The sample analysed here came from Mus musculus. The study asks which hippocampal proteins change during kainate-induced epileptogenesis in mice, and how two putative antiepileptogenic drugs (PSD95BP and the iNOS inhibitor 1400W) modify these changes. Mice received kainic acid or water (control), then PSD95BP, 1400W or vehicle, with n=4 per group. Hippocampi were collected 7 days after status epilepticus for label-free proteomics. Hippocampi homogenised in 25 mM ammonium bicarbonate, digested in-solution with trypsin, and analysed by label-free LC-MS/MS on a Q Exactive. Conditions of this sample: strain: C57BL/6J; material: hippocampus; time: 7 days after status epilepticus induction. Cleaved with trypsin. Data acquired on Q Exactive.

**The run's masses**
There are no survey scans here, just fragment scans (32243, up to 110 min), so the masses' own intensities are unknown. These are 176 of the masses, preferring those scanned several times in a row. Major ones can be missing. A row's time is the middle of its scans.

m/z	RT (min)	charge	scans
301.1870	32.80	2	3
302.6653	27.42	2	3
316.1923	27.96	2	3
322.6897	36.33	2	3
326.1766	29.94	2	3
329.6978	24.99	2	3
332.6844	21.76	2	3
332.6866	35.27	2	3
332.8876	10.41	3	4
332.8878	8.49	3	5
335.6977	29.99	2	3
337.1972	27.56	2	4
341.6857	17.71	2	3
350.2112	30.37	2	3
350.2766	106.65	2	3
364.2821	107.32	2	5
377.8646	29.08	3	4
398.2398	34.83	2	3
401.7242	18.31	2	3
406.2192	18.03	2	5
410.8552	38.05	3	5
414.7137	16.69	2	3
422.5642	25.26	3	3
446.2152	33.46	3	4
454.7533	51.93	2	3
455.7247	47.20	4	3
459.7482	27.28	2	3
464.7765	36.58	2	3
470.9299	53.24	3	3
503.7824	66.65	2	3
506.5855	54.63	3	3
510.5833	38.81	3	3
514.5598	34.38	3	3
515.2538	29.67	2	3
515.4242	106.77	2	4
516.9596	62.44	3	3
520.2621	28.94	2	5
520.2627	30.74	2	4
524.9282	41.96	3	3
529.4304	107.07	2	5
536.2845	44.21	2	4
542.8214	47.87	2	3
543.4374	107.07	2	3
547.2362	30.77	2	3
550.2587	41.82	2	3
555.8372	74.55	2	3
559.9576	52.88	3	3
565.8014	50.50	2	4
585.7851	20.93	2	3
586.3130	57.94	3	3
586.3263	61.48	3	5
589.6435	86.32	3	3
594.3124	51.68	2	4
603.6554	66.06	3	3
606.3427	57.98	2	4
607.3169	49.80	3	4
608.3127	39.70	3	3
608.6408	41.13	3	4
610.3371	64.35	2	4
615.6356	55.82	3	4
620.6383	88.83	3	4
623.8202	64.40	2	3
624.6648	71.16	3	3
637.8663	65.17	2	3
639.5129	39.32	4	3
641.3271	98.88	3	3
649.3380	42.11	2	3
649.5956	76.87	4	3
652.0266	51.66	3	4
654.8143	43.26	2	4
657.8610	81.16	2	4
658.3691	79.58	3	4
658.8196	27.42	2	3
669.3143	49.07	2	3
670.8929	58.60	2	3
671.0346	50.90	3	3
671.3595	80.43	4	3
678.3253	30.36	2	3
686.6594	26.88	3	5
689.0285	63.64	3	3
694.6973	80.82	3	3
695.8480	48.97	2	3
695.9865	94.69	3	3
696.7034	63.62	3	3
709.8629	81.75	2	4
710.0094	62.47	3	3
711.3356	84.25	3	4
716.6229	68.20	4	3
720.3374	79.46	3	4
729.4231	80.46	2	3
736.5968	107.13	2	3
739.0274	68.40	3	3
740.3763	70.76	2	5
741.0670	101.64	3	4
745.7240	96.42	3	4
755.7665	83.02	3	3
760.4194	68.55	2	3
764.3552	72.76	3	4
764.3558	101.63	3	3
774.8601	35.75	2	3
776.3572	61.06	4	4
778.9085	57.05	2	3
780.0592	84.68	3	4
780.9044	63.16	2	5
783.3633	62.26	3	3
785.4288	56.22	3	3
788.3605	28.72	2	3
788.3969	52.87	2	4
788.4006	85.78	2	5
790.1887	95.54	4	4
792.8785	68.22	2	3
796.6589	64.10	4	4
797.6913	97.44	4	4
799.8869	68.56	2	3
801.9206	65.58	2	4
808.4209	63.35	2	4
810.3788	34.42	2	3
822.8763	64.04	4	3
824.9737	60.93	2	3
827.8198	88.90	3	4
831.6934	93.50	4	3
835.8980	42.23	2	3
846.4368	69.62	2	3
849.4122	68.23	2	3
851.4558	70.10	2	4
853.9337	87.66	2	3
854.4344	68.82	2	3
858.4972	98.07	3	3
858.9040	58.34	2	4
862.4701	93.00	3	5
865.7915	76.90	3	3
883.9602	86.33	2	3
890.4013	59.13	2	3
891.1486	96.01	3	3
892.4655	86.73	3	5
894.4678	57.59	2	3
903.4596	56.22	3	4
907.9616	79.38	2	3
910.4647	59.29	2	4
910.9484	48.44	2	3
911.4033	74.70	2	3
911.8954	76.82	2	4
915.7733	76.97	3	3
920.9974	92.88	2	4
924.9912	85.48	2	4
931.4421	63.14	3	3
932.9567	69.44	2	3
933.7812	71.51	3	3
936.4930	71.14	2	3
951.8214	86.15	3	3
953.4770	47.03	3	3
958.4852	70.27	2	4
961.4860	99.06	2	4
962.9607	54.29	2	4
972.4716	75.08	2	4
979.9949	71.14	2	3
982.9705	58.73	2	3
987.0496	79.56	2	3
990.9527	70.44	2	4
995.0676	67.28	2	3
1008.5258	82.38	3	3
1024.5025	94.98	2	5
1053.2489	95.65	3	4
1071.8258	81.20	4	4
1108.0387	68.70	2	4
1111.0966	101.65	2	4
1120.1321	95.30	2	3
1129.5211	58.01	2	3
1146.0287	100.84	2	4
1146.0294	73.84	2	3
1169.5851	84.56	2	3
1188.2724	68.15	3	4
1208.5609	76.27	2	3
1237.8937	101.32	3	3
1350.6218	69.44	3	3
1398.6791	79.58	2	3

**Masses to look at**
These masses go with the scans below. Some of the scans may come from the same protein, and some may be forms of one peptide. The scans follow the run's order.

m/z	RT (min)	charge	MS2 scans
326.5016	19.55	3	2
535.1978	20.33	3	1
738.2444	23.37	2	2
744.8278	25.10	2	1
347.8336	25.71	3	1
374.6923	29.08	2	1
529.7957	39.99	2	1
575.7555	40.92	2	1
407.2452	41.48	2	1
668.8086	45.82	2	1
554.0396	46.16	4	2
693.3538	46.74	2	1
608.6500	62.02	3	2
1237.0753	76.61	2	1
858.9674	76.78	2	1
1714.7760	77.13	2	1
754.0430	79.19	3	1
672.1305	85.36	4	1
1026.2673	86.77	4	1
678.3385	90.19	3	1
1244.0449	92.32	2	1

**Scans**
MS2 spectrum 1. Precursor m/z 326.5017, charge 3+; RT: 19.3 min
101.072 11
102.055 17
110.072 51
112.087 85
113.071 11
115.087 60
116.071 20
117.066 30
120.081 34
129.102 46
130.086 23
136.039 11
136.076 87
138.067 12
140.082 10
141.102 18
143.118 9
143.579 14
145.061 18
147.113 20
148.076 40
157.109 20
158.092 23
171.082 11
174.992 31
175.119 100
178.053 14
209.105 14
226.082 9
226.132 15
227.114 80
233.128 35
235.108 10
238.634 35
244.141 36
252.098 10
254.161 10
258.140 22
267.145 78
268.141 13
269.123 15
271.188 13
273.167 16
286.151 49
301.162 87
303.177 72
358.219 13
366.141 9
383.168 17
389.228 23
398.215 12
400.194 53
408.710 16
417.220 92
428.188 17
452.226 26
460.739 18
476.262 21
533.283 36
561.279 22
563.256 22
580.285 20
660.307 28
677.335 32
Assigned peaks: 175.119 y1, 303.177 y2, 417.220 y3, 580.285 y4, 677.335 y5, 460.739 y7++, 145.061 b2, 301.162 b3, 398.215 b4, 561.279 b5, 157.109 y1-H2O, 158.092 y1-NH3, 286.151 y2-NH3, 143.579 y2-NH3++, 400.194 y3-NH3, 563.256 y4-NH3, 660.307 y5-NH3, 408.710 y6-NH3++, 452.226 y7-NH3++, 117.066 a2, 273.167 a3, 533.283 a5, 244.141 int SR, 254.161 int RP, 101.072 imm. Q, 112.087 imm. R-NH3, 136.076 imm. Y
Match: GSRPYNQR
Confidence in the match: very strong, 99%
Other candidates: n/a

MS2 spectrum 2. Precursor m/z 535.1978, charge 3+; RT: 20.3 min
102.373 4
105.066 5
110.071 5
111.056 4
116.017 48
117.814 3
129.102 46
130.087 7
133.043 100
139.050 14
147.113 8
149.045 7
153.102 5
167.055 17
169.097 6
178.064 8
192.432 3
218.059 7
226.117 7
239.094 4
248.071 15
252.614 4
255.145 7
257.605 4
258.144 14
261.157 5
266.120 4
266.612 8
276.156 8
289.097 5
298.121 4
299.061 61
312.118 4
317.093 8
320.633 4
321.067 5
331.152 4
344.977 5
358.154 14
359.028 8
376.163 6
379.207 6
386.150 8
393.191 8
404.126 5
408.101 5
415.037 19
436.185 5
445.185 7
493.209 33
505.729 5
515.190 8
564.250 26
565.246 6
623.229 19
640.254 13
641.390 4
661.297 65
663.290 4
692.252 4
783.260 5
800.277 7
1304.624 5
Assigned peaks: 147.113 y1, 276.156 y2, 436.185 y3, 493.209 y4, 564.250 y5, 661.297 y6, 331.152 y6++, 376.163 b3, 623.229 b5, 312.118 b5++, 783.260 b6, 129.102 y1-H2O, 130.087 y1-NH3, 258.144 y2-H2O, 358.154 b3-H2O, 226.117 int PAG, 289.097 int AGC[Carbamidomethyl], 386.150 int C[Carbamidomethyl]PAG, 408.101 int SC[Carbamidomethyl]C[Carbamidomethyl], 515.190 int PAGC[Carbamidomethyl]E, 133.043 imm. C(cam)
Match: KSC[Carbamidomethyl]C[Carbamidomethyl]SC[Carbamidomethyl]C[Carbamidomethyl]PAGC[Carbamidomethyl]EK
Confidence in the match: very strong, 99%
Other candidates: n/a

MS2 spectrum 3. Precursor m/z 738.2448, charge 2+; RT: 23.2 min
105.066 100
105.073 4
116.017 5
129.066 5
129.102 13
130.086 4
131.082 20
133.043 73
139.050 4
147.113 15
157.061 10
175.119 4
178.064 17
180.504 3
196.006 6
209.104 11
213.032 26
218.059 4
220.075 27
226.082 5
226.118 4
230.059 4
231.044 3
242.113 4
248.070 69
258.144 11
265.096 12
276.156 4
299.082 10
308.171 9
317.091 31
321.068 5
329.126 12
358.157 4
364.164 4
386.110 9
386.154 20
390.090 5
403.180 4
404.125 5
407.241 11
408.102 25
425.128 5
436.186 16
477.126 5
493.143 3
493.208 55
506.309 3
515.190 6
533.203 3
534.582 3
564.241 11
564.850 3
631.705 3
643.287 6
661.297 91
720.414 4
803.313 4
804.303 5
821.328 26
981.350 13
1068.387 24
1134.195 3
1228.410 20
Relative to scan 2, the neutral mass is about 128.10 Da lighter. Recurring here: that scan's y1, y2, y3, y4, y5 and y6. Moved by the same mass: scan 2's b3 to 248.070 (b2 here).
Assigned peaks: 147.113 y1, 276.156 y2, 436.186 y3, 493.208 y4, 564.241 y5, 661.297 y6, 821.328 y7, 981.350 y8, 1068.387 y9, 1228.410 y10, 248.070 b2, 408.102 b3, 129.102 y1-H2O, 130.086 y1-NH3, 258.144 y2-H2O, 643.287 y6-H2O, 803.313 y7-H2O, 804.303 y7-NH3, 230.059 b2-H2O, 390.090 b3-H2O, 477.126 b4-H2O, 220.075 a2, 129.066 int AG, 218.059 int GC[Carbamidomethyl], 226.118 int PAG, 321.068 int C[Carbamidomethyl]C[Carbamidomethyl], 329.126 int C[Carbamidomethyl]PA, 515.190 int PAGC[Carbamidomethyl]E, 133.043 imm. C(cam)
Match: SC[Carbamidomethyl]C[Carbamidomethyl]SC[Carbamidomethyl]C[Carbamidomethyl]PAGC[Carbamidomethyl]EK
Confidence in the match: very strong, 99%
Other candidates: n/a

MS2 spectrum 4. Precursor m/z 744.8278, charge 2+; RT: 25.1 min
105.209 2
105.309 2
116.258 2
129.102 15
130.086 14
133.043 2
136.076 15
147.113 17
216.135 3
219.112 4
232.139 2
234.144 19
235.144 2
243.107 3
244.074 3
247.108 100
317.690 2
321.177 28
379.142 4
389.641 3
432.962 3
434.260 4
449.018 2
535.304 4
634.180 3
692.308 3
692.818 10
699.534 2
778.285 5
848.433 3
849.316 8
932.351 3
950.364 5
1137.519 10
Assigned peaks: 147.113 y1, 234.144 y2, 321.177 y3, 434.260 y4, 129.102 y1-H2O, 130.086 y1-NH3, 216.135 y2-H2O
Match: M[Oxidation]TSGTNSSESGLSSK
Confidence in the match: moderate, 80%
Other candidates: n/a

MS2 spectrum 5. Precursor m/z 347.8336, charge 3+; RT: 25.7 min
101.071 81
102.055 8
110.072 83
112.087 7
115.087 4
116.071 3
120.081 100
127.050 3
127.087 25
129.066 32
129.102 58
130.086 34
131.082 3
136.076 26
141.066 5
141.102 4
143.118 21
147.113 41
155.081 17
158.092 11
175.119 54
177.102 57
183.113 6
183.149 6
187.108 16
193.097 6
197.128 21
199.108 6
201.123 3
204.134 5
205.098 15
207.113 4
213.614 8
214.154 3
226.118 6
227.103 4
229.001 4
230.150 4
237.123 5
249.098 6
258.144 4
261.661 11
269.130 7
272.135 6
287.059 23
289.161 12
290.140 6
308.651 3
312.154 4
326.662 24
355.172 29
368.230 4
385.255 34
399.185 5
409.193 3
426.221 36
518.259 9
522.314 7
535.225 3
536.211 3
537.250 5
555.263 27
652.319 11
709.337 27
Assigned peaks: 175.119 y1, 289.161 y2, 426.221 y3, 213.614 y3++, 555.263 y4, 652.319 y5, 326.662 y5++, 709.337 y6, 355.172 y6++, 129.066 b2, 272.135 y2-NH3, 409.193 y3-NH3, 205.098 y3-NH3++, 537.250 y4-H2O, 269.130 y4-H2O++, 101.071 a2, 158.092 a3, 127.087 int GP-CO, 155.081 int GP, 199.108 int PE-CO, 227.103 int PE, 102.055 imm. E, 110.072 imm. H, 112.087 imm. R-NH3, 120.081 imm. F
Match: GAGFGPEHNR
Confidence in the match: very strong, 99%
Other candidates: n/a

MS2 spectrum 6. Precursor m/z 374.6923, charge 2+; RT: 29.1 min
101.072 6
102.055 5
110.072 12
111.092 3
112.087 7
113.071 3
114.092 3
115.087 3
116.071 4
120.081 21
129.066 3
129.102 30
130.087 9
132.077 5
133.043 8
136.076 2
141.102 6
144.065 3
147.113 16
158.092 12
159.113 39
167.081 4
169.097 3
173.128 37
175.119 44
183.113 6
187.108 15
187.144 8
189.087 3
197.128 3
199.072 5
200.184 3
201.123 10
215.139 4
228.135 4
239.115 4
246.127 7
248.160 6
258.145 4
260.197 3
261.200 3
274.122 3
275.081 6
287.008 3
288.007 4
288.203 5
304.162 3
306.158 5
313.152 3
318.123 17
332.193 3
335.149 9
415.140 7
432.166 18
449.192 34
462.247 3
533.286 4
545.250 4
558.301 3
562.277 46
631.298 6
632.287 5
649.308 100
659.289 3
Assigned peaks: 175.119 y1, 562.277 y5, 649.308 y6, 187.108 b2, 258.145 b3, 158.092 y1-NH3, 545.250 y5-NH3, 631.298 y6-H2O, 632.287 y6-NH3, 169.097 b2-H2O, 159.113 a2, 101.072 imm. Q, 112.087 imm. R-NH3
Match: VSAQMGR
Confidence in the match: strong, 95%
Other candidates: n/a

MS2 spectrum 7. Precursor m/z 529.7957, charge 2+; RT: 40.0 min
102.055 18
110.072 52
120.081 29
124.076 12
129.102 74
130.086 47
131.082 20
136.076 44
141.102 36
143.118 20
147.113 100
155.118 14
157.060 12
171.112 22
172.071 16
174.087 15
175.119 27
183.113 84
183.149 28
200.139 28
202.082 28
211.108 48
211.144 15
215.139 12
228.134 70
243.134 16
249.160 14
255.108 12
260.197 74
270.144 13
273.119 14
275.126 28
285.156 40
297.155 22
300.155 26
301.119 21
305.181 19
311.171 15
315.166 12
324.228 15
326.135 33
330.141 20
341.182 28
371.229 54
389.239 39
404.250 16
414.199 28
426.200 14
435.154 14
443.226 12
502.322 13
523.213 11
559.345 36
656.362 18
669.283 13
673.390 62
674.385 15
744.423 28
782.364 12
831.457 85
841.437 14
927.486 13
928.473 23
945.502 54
Assigned peaks: 147.113 y1, 260.197 y2, 389.239 y3, 502.322 y4, 559.345 y5, 673.390 y6, 744.423 y7, 831.457 y8, 945.502 y9, 228.134 b2, 315.166 b3, 129.102 y1-H2O, 130.086 y1-NH3, 371.229 y3-H2O, 656.362 y6-NH3, 927.486 y9-H2O, 928.473 y9-NH3, 211.108 b2-NH3, 297.155 b3-H2O, 782.364 b8-NH3, 200.139 a2, 143.118 int GL-CO, 171.112 int GL, 172.071 int NG, 174.087 int NS-CO, 202.082 int NS, 215.139 int LE-CO, 243.134 int LE, 255.108 int NSA-H2O, 273.119 int NSA, 285.156 int NGL, 300.155 int GLE, 330.141 int SANG, 414.199 int NGLE, 102.055 imm. E
Match: INSANGLEIK
Confidence in the match: very strong, 99%
Other candidates: n/a

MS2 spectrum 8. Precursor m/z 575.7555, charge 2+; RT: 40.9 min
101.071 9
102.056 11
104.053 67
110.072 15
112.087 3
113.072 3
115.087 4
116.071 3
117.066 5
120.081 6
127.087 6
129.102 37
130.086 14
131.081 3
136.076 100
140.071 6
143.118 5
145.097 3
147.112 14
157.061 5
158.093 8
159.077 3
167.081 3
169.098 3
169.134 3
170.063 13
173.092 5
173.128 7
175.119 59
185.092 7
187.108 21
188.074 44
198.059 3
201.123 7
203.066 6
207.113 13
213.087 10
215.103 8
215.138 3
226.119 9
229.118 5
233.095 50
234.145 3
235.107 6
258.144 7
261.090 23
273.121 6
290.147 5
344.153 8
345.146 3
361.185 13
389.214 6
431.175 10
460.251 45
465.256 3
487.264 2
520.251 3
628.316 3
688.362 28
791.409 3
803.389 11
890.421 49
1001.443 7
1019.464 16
Assigned peaks: 175.119 y1, 290.147 y2, 361.185 y3, 460.251 y4, 688.362 y6, 803.389 y7, 890.421 y8, 1019.464 y9, 261.090 b2, 158.093 y1-NH3, 273.121 y2-NH3, 344.153 y3-NH3, 233.095 a2, 187.108 int DV-CO, 201.123 int DL-CO, 203.066 int SD, 215.103 int DV, 229.118 int DL, 431.175 int SDLD, 102.056 imm. E, 104.053 imm. M, 112.087 imm. R-NH3
Match: MESDLDVADR
Confidence in the match: very strong, 99%
Other candidates: n/a

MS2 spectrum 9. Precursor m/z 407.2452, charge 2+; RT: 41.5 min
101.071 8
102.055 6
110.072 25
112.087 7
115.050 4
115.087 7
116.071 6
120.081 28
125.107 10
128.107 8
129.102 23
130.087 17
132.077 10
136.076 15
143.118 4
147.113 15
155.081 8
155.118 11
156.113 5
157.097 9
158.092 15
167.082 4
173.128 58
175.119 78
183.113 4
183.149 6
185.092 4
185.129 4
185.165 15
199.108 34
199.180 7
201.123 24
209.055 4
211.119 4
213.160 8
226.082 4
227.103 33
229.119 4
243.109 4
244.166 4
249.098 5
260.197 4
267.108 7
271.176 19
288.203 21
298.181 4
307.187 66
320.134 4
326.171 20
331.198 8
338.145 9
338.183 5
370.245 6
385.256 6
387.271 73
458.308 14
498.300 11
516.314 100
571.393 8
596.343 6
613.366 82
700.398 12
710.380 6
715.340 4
Assigned peaks: no assignments
Match: unknown

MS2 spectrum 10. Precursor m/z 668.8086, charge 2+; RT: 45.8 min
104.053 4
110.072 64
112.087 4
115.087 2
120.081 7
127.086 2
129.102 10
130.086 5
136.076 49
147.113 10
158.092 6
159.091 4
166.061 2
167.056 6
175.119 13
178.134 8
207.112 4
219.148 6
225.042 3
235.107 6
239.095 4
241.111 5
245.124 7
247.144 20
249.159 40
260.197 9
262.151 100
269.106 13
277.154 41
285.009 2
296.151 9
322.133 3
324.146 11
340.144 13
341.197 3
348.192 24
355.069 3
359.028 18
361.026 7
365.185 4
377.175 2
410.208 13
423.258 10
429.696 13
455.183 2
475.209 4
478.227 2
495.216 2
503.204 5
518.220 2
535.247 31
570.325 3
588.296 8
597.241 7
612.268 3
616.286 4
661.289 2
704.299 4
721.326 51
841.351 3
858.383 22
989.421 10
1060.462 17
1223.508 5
Assigned peaks: 175.119 y1, 262.151 y2, 377.175 y3, 478.227 y4, 535.247 y5, 721.326 y6, 858.383 y7, 429.696 y7++, 989.421 y8, 495.216 y8++, 1060.462 y9, 612.268 y10++, 277.154 b2, 348.192 b3, 616.286 b5, 158.092 y1-NH3, 245.124 y2-NH3, 518.220 y5-NH3, 704.299 y6-NH3, 841.351 y7-NH3, 249.159 a2, 588.296 a5, 207.112 int YA-CO, 235.107 int YA, 241.111 int MH-CO, 269.106 int MH, 296.151 int HW-CO, 324.146 int HW, 340.144 int AMH, 455.183 int MHW, 503.204 int YAMH, 104.053 imm. M, 110.072 imm. H, 112.087 imm. R-NH3, 136.076 imm. Y, 159.091 imm. W
Match: IYAMHWGTDSR
Confidence in the match: very strong, 99%
Other candidates: n/a

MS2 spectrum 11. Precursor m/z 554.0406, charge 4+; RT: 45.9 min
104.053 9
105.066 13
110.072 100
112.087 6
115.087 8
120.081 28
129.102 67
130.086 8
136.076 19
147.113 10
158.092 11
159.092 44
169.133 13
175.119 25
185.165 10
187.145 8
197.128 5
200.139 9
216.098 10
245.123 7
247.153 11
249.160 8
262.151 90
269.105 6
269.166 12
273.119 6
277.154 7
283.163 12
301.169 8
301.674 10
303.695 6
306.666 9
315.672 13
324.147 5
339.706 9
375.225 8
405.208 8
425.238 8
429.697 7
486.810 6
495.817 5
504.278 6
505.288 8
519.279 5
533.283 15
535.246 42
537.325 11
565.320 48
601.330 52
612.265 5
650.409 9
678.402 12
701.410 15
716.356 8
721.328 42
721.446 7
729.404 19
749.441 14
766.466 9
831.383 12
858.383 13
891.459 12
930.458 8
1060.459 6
Relative to scan 10, this peptide measures about 876.53 Da heavier. Shared peaks include scan 10's y1, y2, y5, y6, y7, y7++, y9 and y10++.
Assigned peaks: 175.119 y1, 262.151 y2, 535.246 y5, 721.328 y6, 858.383 y7, 429.697 y7++, 1060.459 y9, 612.265 y10++, 565.320 b5, 283.163 b5++, 678.402 b6, 339.706 b6++, 749.441 b7, 375.225 b7++, 495.817 b9++, 158.092 y1-NH3, 245.123 y2-NH3, 197.128 b2-H2O, 486.810 b9-H2O++, 187.145 a2, 537.325 a5, 650.409 a6, 721.446 a7, 200.139 int AK, 249.160 int IY-CO, 269.105 int MH, 277.154 int IY, 324.147 int HW, 104.053 imm. M, 110.072 imm. H, 112.087 imm. R-NH3, 136.076 imm. Y, 159.092 imm. W
Match: TLRGHLAKIYAMHWGTDSR
Confidence in the match: very strong, 99%
Other candidates: n/a

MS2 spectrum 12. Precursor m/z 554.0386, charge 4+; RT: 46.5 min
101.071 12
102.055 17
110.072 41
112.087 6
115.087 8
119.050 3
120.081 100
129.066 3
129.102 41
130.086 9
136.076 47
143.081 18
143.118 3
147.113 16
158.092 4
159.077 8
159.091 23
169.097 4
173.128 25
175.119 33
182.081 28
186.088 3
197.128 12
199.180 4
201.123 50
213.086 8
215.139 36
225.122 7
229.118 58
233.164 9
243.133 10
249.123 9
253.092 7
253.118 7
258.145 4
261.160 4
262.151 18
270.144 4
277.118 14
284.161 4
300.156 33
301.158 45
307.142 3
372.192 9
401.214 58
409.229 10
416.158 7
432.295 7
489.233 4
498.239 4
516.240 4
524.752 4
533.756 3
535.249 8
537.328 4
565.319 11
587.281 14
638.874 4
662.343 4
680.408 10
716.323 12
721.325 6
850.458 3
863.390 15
The same precursor as scan 11. Recurring here: scan 11's b5, y1, y2, y5 and y6.
Assigned peaks: 175.119 y1, 262.151 y2, 535.249 y5, 721.325 y6, 215.139 b2, 565.319 b5, 158.092 y1-NH3, 197.128 b2-H2O, 537.328 a5, 110.072 imm. H, 112.087 imm. R-NH3, 136.076 imm. Y, 159.091 imm. W
Match: TLRGHLAKIYAMHWGTDSR
Confidence in the match: strong, 90%
Other candidates: n/a
Likely interfering peptide: ELFEADPER, 2+, precursor 553.26. Ions: 243.133 b2, 401.214 y3, 516.240 y4, 587.281 y5, 716.323 y6, 863.390 y7

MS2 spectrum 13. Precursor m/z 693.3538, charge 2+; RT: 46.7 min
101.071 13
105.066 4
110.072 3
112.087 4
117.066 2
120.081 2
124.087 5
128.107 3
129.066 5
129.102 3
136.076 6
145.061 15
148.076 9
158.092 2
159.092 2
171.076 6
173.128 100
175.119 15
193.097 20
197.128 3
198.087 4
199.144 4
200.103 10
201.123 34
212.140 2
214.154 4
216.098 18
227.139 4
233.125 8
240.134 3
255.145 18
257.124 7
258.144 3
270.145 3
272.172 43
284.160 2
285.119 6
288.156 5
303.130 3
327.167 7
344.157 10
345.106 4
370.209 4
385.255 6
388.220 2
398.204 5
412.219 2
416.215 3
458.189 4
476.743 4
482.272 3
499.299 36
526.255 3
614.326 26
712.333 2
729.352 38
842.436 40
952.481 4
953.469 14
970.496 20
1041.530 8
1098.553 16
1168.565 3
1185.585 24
Assigned peaks: no assignments
Match: unassigned

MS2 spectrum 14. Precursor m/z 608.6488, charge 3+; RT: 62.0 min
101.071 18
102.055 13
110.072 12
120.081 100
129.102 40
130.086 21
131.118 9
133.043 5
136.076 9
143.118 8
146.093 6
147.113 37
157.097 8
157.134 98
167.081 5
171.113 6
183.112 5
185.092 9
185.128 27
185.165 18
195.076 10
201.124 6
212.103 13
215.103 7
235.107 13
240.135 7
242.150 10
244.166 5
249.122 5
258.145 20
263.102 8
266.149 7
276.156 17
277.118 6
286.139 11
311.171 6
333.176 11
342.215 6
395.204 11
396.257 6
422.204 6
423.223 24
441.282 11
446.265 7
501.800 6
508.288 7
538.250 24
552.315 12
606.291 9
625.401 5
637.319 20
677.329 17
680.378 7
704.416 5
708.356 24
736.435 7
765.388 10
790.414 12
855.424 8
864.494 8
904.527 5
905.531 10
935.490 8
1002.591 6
Assigned peaks: no assignments
Match: no confident match
A peptide near this m/z would explain some peaks: VSHALAEGLGVIAC[Carbamidomethyl]IGEK, 3+, precursor 608.66. Ions: 147.113 y1, 276.156 y2, 333.176 y3, 395.204 b4, 508.288 b5, 606.291 y5, 677.329 y6, 765.388 b8, 790.414 y7, 935.490 b10

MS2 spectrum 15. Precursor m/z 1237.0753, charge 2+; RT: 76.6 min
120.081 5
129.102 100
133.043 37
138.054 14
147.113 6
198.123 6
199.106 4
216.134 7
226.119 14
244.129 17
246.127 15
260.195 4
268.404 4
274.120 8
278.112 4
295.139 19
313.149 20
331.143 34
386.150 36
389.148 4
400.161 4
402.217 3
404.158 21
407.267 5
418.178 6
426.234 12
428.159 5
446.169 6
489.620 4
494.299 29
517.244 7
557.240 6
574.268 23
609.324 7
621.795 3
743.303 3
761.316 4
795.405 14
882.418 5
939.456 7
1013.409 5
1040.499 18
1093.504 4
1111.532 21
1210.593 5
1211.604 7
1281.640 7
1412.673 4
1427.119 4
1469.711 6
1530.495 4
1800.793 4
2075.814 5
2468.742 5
Assigned peaks: 147.113 y1, 260.195 y2, 407.267 y3, 494.299 y4, 609.324 y5, 795.405 y6, 939.456 y8, 1040.499 y9, 1111.532 y10, 1210.593 y11, 1281.640 y12, 1412.673 y13, 1469.711 y14, 1800.793 y17, 244.129 b2, 404.158 b3, 517.244 b4, 574.268 b5, 226.119 b2-H2O, 386.150 b3-H2O, 129.102 a1, 216.134 a2, 246.127 int C[Carbamidomethyl]L-CO, 274.120 int C[Carbamidomethyl]L, 331.143 int C[Carbamidomethyl]LG, 389.148 int SWD, 418.178 int SC[Carbamidomethyl]LG, 446.169 int GSWD, 120.081 imm. F, 133.043 imm. C(cam), 1211.604 y11 isotope
Match: [Carbamidomethyl]-VSC[Carbamidomethyl]LGVTDDGMAVATGSWDSFLK
Confidence in the match: moderate, 70%
Other candidates: n/a

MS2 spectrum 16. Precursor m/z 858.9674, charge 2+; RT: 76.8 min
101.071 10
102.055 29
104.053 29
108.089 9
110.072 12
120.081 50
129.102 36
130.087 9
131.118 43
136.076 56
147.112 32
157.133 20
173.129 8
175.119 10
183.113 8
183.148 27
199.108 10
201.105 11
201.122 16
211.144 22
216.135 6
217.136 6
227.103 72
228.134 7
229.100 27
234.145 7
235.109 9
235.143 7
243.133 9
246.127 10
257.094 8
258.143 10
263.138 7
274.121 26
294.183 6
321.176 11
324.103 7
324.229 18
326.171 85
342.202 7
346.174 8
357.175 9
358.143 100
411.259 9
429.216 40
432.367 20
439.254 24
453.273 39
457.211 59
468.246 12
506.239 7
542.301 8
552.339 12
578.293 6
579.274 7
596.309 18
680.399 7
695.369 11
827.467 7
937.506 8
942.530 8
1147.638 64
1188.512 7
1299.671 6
Assigned peaks: 147.112 y1, 234.145 y2, 321.176 y3, 468.246 y4, 596.309 y5, 695.369 y6, 937.506 y8, 1147.638 y10, 680.399 y12++, 229.100 b2, 358.143 b3, 457.211 b4, 129.102 y1-H2O, 130.087 y1-NH3, 216.135 y2-H2O, 578.293 y5-H2O, 579.274 y5-NH3, 201.105 a2, 429.216 a4, 324.229 int IPI, 326.171 int PEV, 342.202 int EVI, 357.175 int EVQ, 439.254 int PEVI, 453.273 int PILE, 552.339 int PILEV, 101.071 imm. Q, 102.055 imm. E, 104.053 imm. M, 120.081 imm. F
Match: MPEVIPILEVQFSSK
Confidence in the match: very strong, 99%
Other candidates: n/a

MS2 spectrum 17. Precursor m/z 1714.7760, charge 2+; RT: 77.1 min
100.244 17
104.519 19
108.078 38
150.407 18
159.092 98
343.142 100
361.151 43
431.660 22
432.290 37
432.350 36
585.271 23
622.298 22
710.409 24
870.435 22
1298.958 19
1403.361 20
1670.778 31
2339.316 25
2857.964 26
Assigned peaks: 710.409 y6, 870.435 y7, 1670.778 y15, 361.151 b3, 343.142 b3-H2O, 159.092 imm. W
Match: SSWVMTC[Carbamidomethyl]AYAPSGNFVAC[Carbamidomethyl]GGLDNIC[Carbamidomethyl]SIYSLK
Confidence in the match: weak, 60%
Other candidates: n/a

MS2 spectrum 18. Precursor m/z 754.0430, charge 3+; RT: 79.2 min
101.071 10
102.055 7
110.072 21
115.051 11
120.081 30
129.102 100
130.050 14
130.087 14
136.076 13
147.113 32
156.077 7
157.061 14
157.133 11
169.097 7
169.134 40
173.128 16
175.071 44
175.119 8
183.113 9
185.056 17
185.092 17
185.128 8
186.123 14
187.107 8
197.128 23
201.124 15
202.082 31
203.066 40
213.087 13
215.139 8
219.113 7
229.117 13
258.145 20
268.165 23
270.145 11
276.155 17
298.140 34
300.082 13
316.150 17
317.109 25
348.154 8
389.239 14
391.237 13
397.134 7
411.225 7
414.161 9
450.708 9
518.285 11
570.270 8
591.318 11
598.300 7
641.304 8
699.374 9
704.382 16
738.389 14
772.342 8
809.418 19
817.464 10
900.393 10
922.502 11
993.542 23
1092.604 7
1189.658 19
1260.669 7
Assigned peaks: 147.113 y1, 276.155 y2, 389.239 y3, 518.285 y4, 704.382 y6, 817.464 y7, 1189.658 y10, 699.374 y12++, 203.066 b2, 316.150 b3, 129.102 y1-H2O, 130.087 y1-NH3, 258.145 y2-H2O, 185.056 b2-H2O, 298.140 b3-H2O, 175.071 a2, 570.270 int PSFTH, 641.304 int PSFTHA, 101.071 imm. Q, 102.055 imm. E, 110.072 imm. H, 120.081 imm. F
Match: DSLDPSFTHAMQLLSVEIEK
Confidence in the match: very strong, 99%
Other candidates: n/a
Likely interfering peptide: SNDPVALAFAEMLK, 2+, precursor 753.39. Ions: 202.082 b2, 317.109 b3, 391.237 y3, 414.161 b4, 591.318 y5, 738.389 y6, 809.418 y7, 922.502 y8, 993.542 y9, 1092.604 y10

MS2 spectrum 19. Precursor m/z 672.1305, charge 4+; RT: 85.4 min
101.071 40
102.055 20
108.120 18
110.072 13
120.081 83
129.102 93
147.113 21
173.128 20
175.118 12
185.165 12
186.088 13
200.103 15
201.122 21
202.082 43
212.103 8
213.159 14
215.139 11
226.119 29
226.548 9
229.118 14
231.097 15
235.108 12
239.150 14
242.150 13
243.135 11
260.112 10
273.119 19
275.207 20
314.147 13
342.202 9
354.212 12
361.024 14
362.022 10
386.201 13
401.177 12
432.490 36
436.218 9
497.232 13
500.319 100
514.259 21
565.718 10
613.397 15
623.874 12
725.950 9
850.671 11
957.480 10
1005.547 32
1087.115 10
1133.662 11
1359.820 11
Assigned peaks: 147.113 y1, 275.207 y2, 500.319 y4, 613.397 y5, 1005.547 y8, 1133.662 y9, 623.874 y10++, 1359.820 y11, 201.122 b2, 386.201 b4, 514.259 b5, 129.102 y1-H2O, 242.150 y4-NH3++, 497.232 b5-NH3, 173.128 a2, 273.119 int SNA, 314.147 int NAQ, 342.202 int ELV, 354.212 int PQK, 401.177 int SNAQ, 101.071 imm. Q, 102.055 imm. E, 120.081 imm. F
Match: ISNAQLQTELVEILKNMFLPQKK
Confidence in the match: very strong, 99%
Other candidates: n/a

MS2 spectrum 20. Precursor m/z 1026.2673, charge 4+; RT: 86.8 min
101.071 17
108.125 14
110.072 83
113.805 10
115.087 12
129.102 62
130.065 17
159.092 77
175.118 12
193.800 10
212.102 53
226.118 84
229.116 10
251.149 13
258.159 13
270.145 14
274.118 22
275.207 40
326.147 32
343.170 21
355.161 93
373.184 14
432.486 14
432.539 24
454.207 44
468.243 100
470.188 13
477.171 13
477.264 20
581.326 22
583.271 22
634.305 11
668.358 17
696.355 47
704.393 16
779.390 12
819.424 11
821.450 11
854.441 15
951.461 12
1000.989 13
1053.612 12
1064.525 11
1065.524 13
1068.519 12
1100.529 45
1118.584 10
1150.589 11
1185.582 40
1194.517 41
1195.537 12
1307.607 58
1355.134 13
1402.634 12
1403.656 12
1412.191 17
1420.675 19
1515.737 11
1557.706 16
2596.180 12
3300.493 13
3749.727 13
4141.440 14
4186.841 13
Assigned peaks: 275.207 y2, 477.264 y4, 704.393 y6, 819.424 y7, 1194.517 y10, 1307.607 y11, 1420.675 y12, 779.390 y13++, 1064.525 y18++, 229.116 b2, 583.271 b5, 696.355 b6, 129.102 y1-H2O, 1403.656 y12-NH3, 1065.524 b9-NH3, 668.358 a6, 326.147 int PNN, 355.161 int PQE, 373.184 int SWV, 454.207 int PNNQ, 468.243 int PQEL, 470.188 int DPQE, 581.326 int PQELL, 101.071 imm. Q, 110.072 imm. H, 159.092 imm. W
Match: LDPQELLSWVVPNNQGIAQEEALHLIDEMDLNSDKK
Confidence in the match: strong, 90%
Other candidates: n/a

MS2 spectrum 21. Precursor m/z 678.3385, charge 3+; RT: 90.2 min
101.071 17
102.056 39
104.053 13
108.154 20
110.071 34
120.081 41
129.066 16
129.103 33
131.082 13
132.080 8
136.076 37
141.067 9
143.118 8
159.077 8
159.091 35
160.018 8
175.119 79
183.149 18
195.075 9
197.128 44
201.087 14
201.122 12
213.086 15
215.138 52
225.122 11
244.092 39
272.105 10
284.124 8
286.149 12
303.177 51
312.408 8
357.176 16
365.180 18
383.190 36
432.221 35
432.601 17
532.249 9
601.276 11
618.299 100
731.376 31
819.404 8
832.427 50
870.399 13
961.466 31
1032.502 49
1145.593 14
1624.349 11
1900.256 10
Assigned peaks: 175.119 y1, 303.177 y2, 432.221 y3, 618.299 y4, 731.376 y5, 832.427 y6, 961.466 y7, 1032.502 y8, 1145.593 y9, 532.249 b5, 286.149 y2-NH3, 601.276 y4-NH3, 225.122 b2-H2O, 383.190 b4-H2O, 870.399 b8-H2O, 102.056 a1, 215.138 a2, 131.082 int GT-CO, 141.067 int GT-H2O, 159.077 int GT, 201.087 int AE, 244.092 int DQ, 357.176 int IDQ, 101.071 imm. Q, 104.053 imm. M, 159.091 imm. W
Match: EIGTMIDQIAETLWEQR
Confidence in the match: very strong, 99%
Other candidates: n/a

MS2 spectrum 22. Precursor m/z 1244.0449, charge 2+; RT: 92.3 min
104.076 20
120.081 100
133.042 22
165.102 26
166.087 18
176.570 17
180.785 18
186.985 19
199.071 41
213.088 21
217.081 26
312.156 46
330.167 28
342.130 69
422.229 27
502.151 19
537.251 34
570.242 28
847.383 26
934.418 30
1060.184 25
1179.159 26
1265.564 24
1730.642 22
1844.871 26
Assigned peaks: 422.229 y4, 537.251 y5, 847.383 y7, 934.418 y8, 217.081 b2, 330.167 b3, 199.071 b2-H2O, 312.156 b3-H2O, 213.088 int PD, 342.130 int PDE, 570.242 int PDELD, 120.081 imm. F, 133.042 imm. C(cam)
Match: ESLFC[Carbamidomethyl]PDELDSLFSYFDTSSK
Confidence in the match: strong, 90%
Other candidates: n/a

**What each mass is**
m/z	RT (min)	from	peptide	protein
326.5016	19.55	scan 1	GSRPYNQR	Pllp
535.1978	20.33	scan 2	KSC[Carbamidomethyl]C[Carbamidomethyl]SC[Carbamidomethyl]C[Carbamidomethyl]PAGC[Carbamidomethyl]EK	Mt3
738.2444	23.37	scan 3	SC[Carbamidomethyl]C[Carbamidomethyl]SC[Carbamidomethyl]C[Carbamidomethyl]PAGC[Carbamidomethyl]EK	Mt3
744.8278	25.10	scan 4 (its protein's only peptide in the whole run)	M[Oxidation]TSGTNSSESGLSSK (uncertain)	Ccdc196, if the peptide is right (rests on one peptide)
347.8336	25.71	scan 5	GAGFGPEHNR	Ociad2
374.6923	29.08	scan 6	VSAQMGR	Dnah11
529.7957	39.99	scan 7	INSANGLEIK	Lsamp
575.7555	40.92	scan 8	MESDLDVADR	Snap47
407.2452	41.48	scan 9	not assigned	-
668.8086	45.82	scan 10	IYAMHWGTDSR	Gnb2 (or a close relative)
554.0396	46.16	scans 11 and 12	TLRGHLAKIYAMHWGTDSR	Gnb2 (or a close relative)
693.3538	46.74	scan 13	not assigned	-
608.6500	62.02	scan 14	not assigned	-
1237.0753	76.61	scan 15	[Carbamidomethyl]-VSC[Carbamidomethyl]LGVTDDGMAVATGSWDSFLK (uncertain)	Gnb2 (or a close relative), if the peptide is right
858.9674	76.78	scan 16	MPEVIPILEVQFSSK	Snap47
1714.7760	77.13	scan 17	SSWVMTC[Carbamidomethyl]AYAPSGNFVAC[Carbamidomethyl]GGLDNIC[Carbamidomethyl]SIYSLK (uncertain)	Gnb2, if the peptide is right
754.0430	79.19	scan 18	DSLDPSFTHAMQLLSVEIEK	Khdrbs1
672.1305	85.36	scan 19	ISNAQLQTELVEILKNMFLPQKK	Cul5
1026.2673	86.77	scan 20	LDPQELLSWVVPNNQGIAQEEALHLIDEMDLNSDKK	Rcn2
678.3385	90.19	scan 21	EIGTMIDQIAETLWEQR	Atl2
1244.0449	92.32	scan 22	ESLFC[Carbamidomethyl]PDELDSLFSYFDTSSK	Acap2

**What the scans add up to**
- Scans 2 and 3: 2 peptides of Metallothionein-3 (Mt3, P28184). These scans cover residues 32-44 of its 68 residues.
- Scans 8 and 16: 2 peptides of Synaptosomal-associated protein 47 (Snap47, Q8R570). These scans cover residues 157-166 and 286-300 of its 413 residues.
- Scans 10, 11 and 12: 2 peptides of Guanine nucleotide-binding protein G(I)/G(S)/G(T) subunit beta-2 (Gnb2, P62880). These scans cover residues 50-68 of its 340 residues. Each could also come from a close relative. Scans 15 and 17 may belong here too.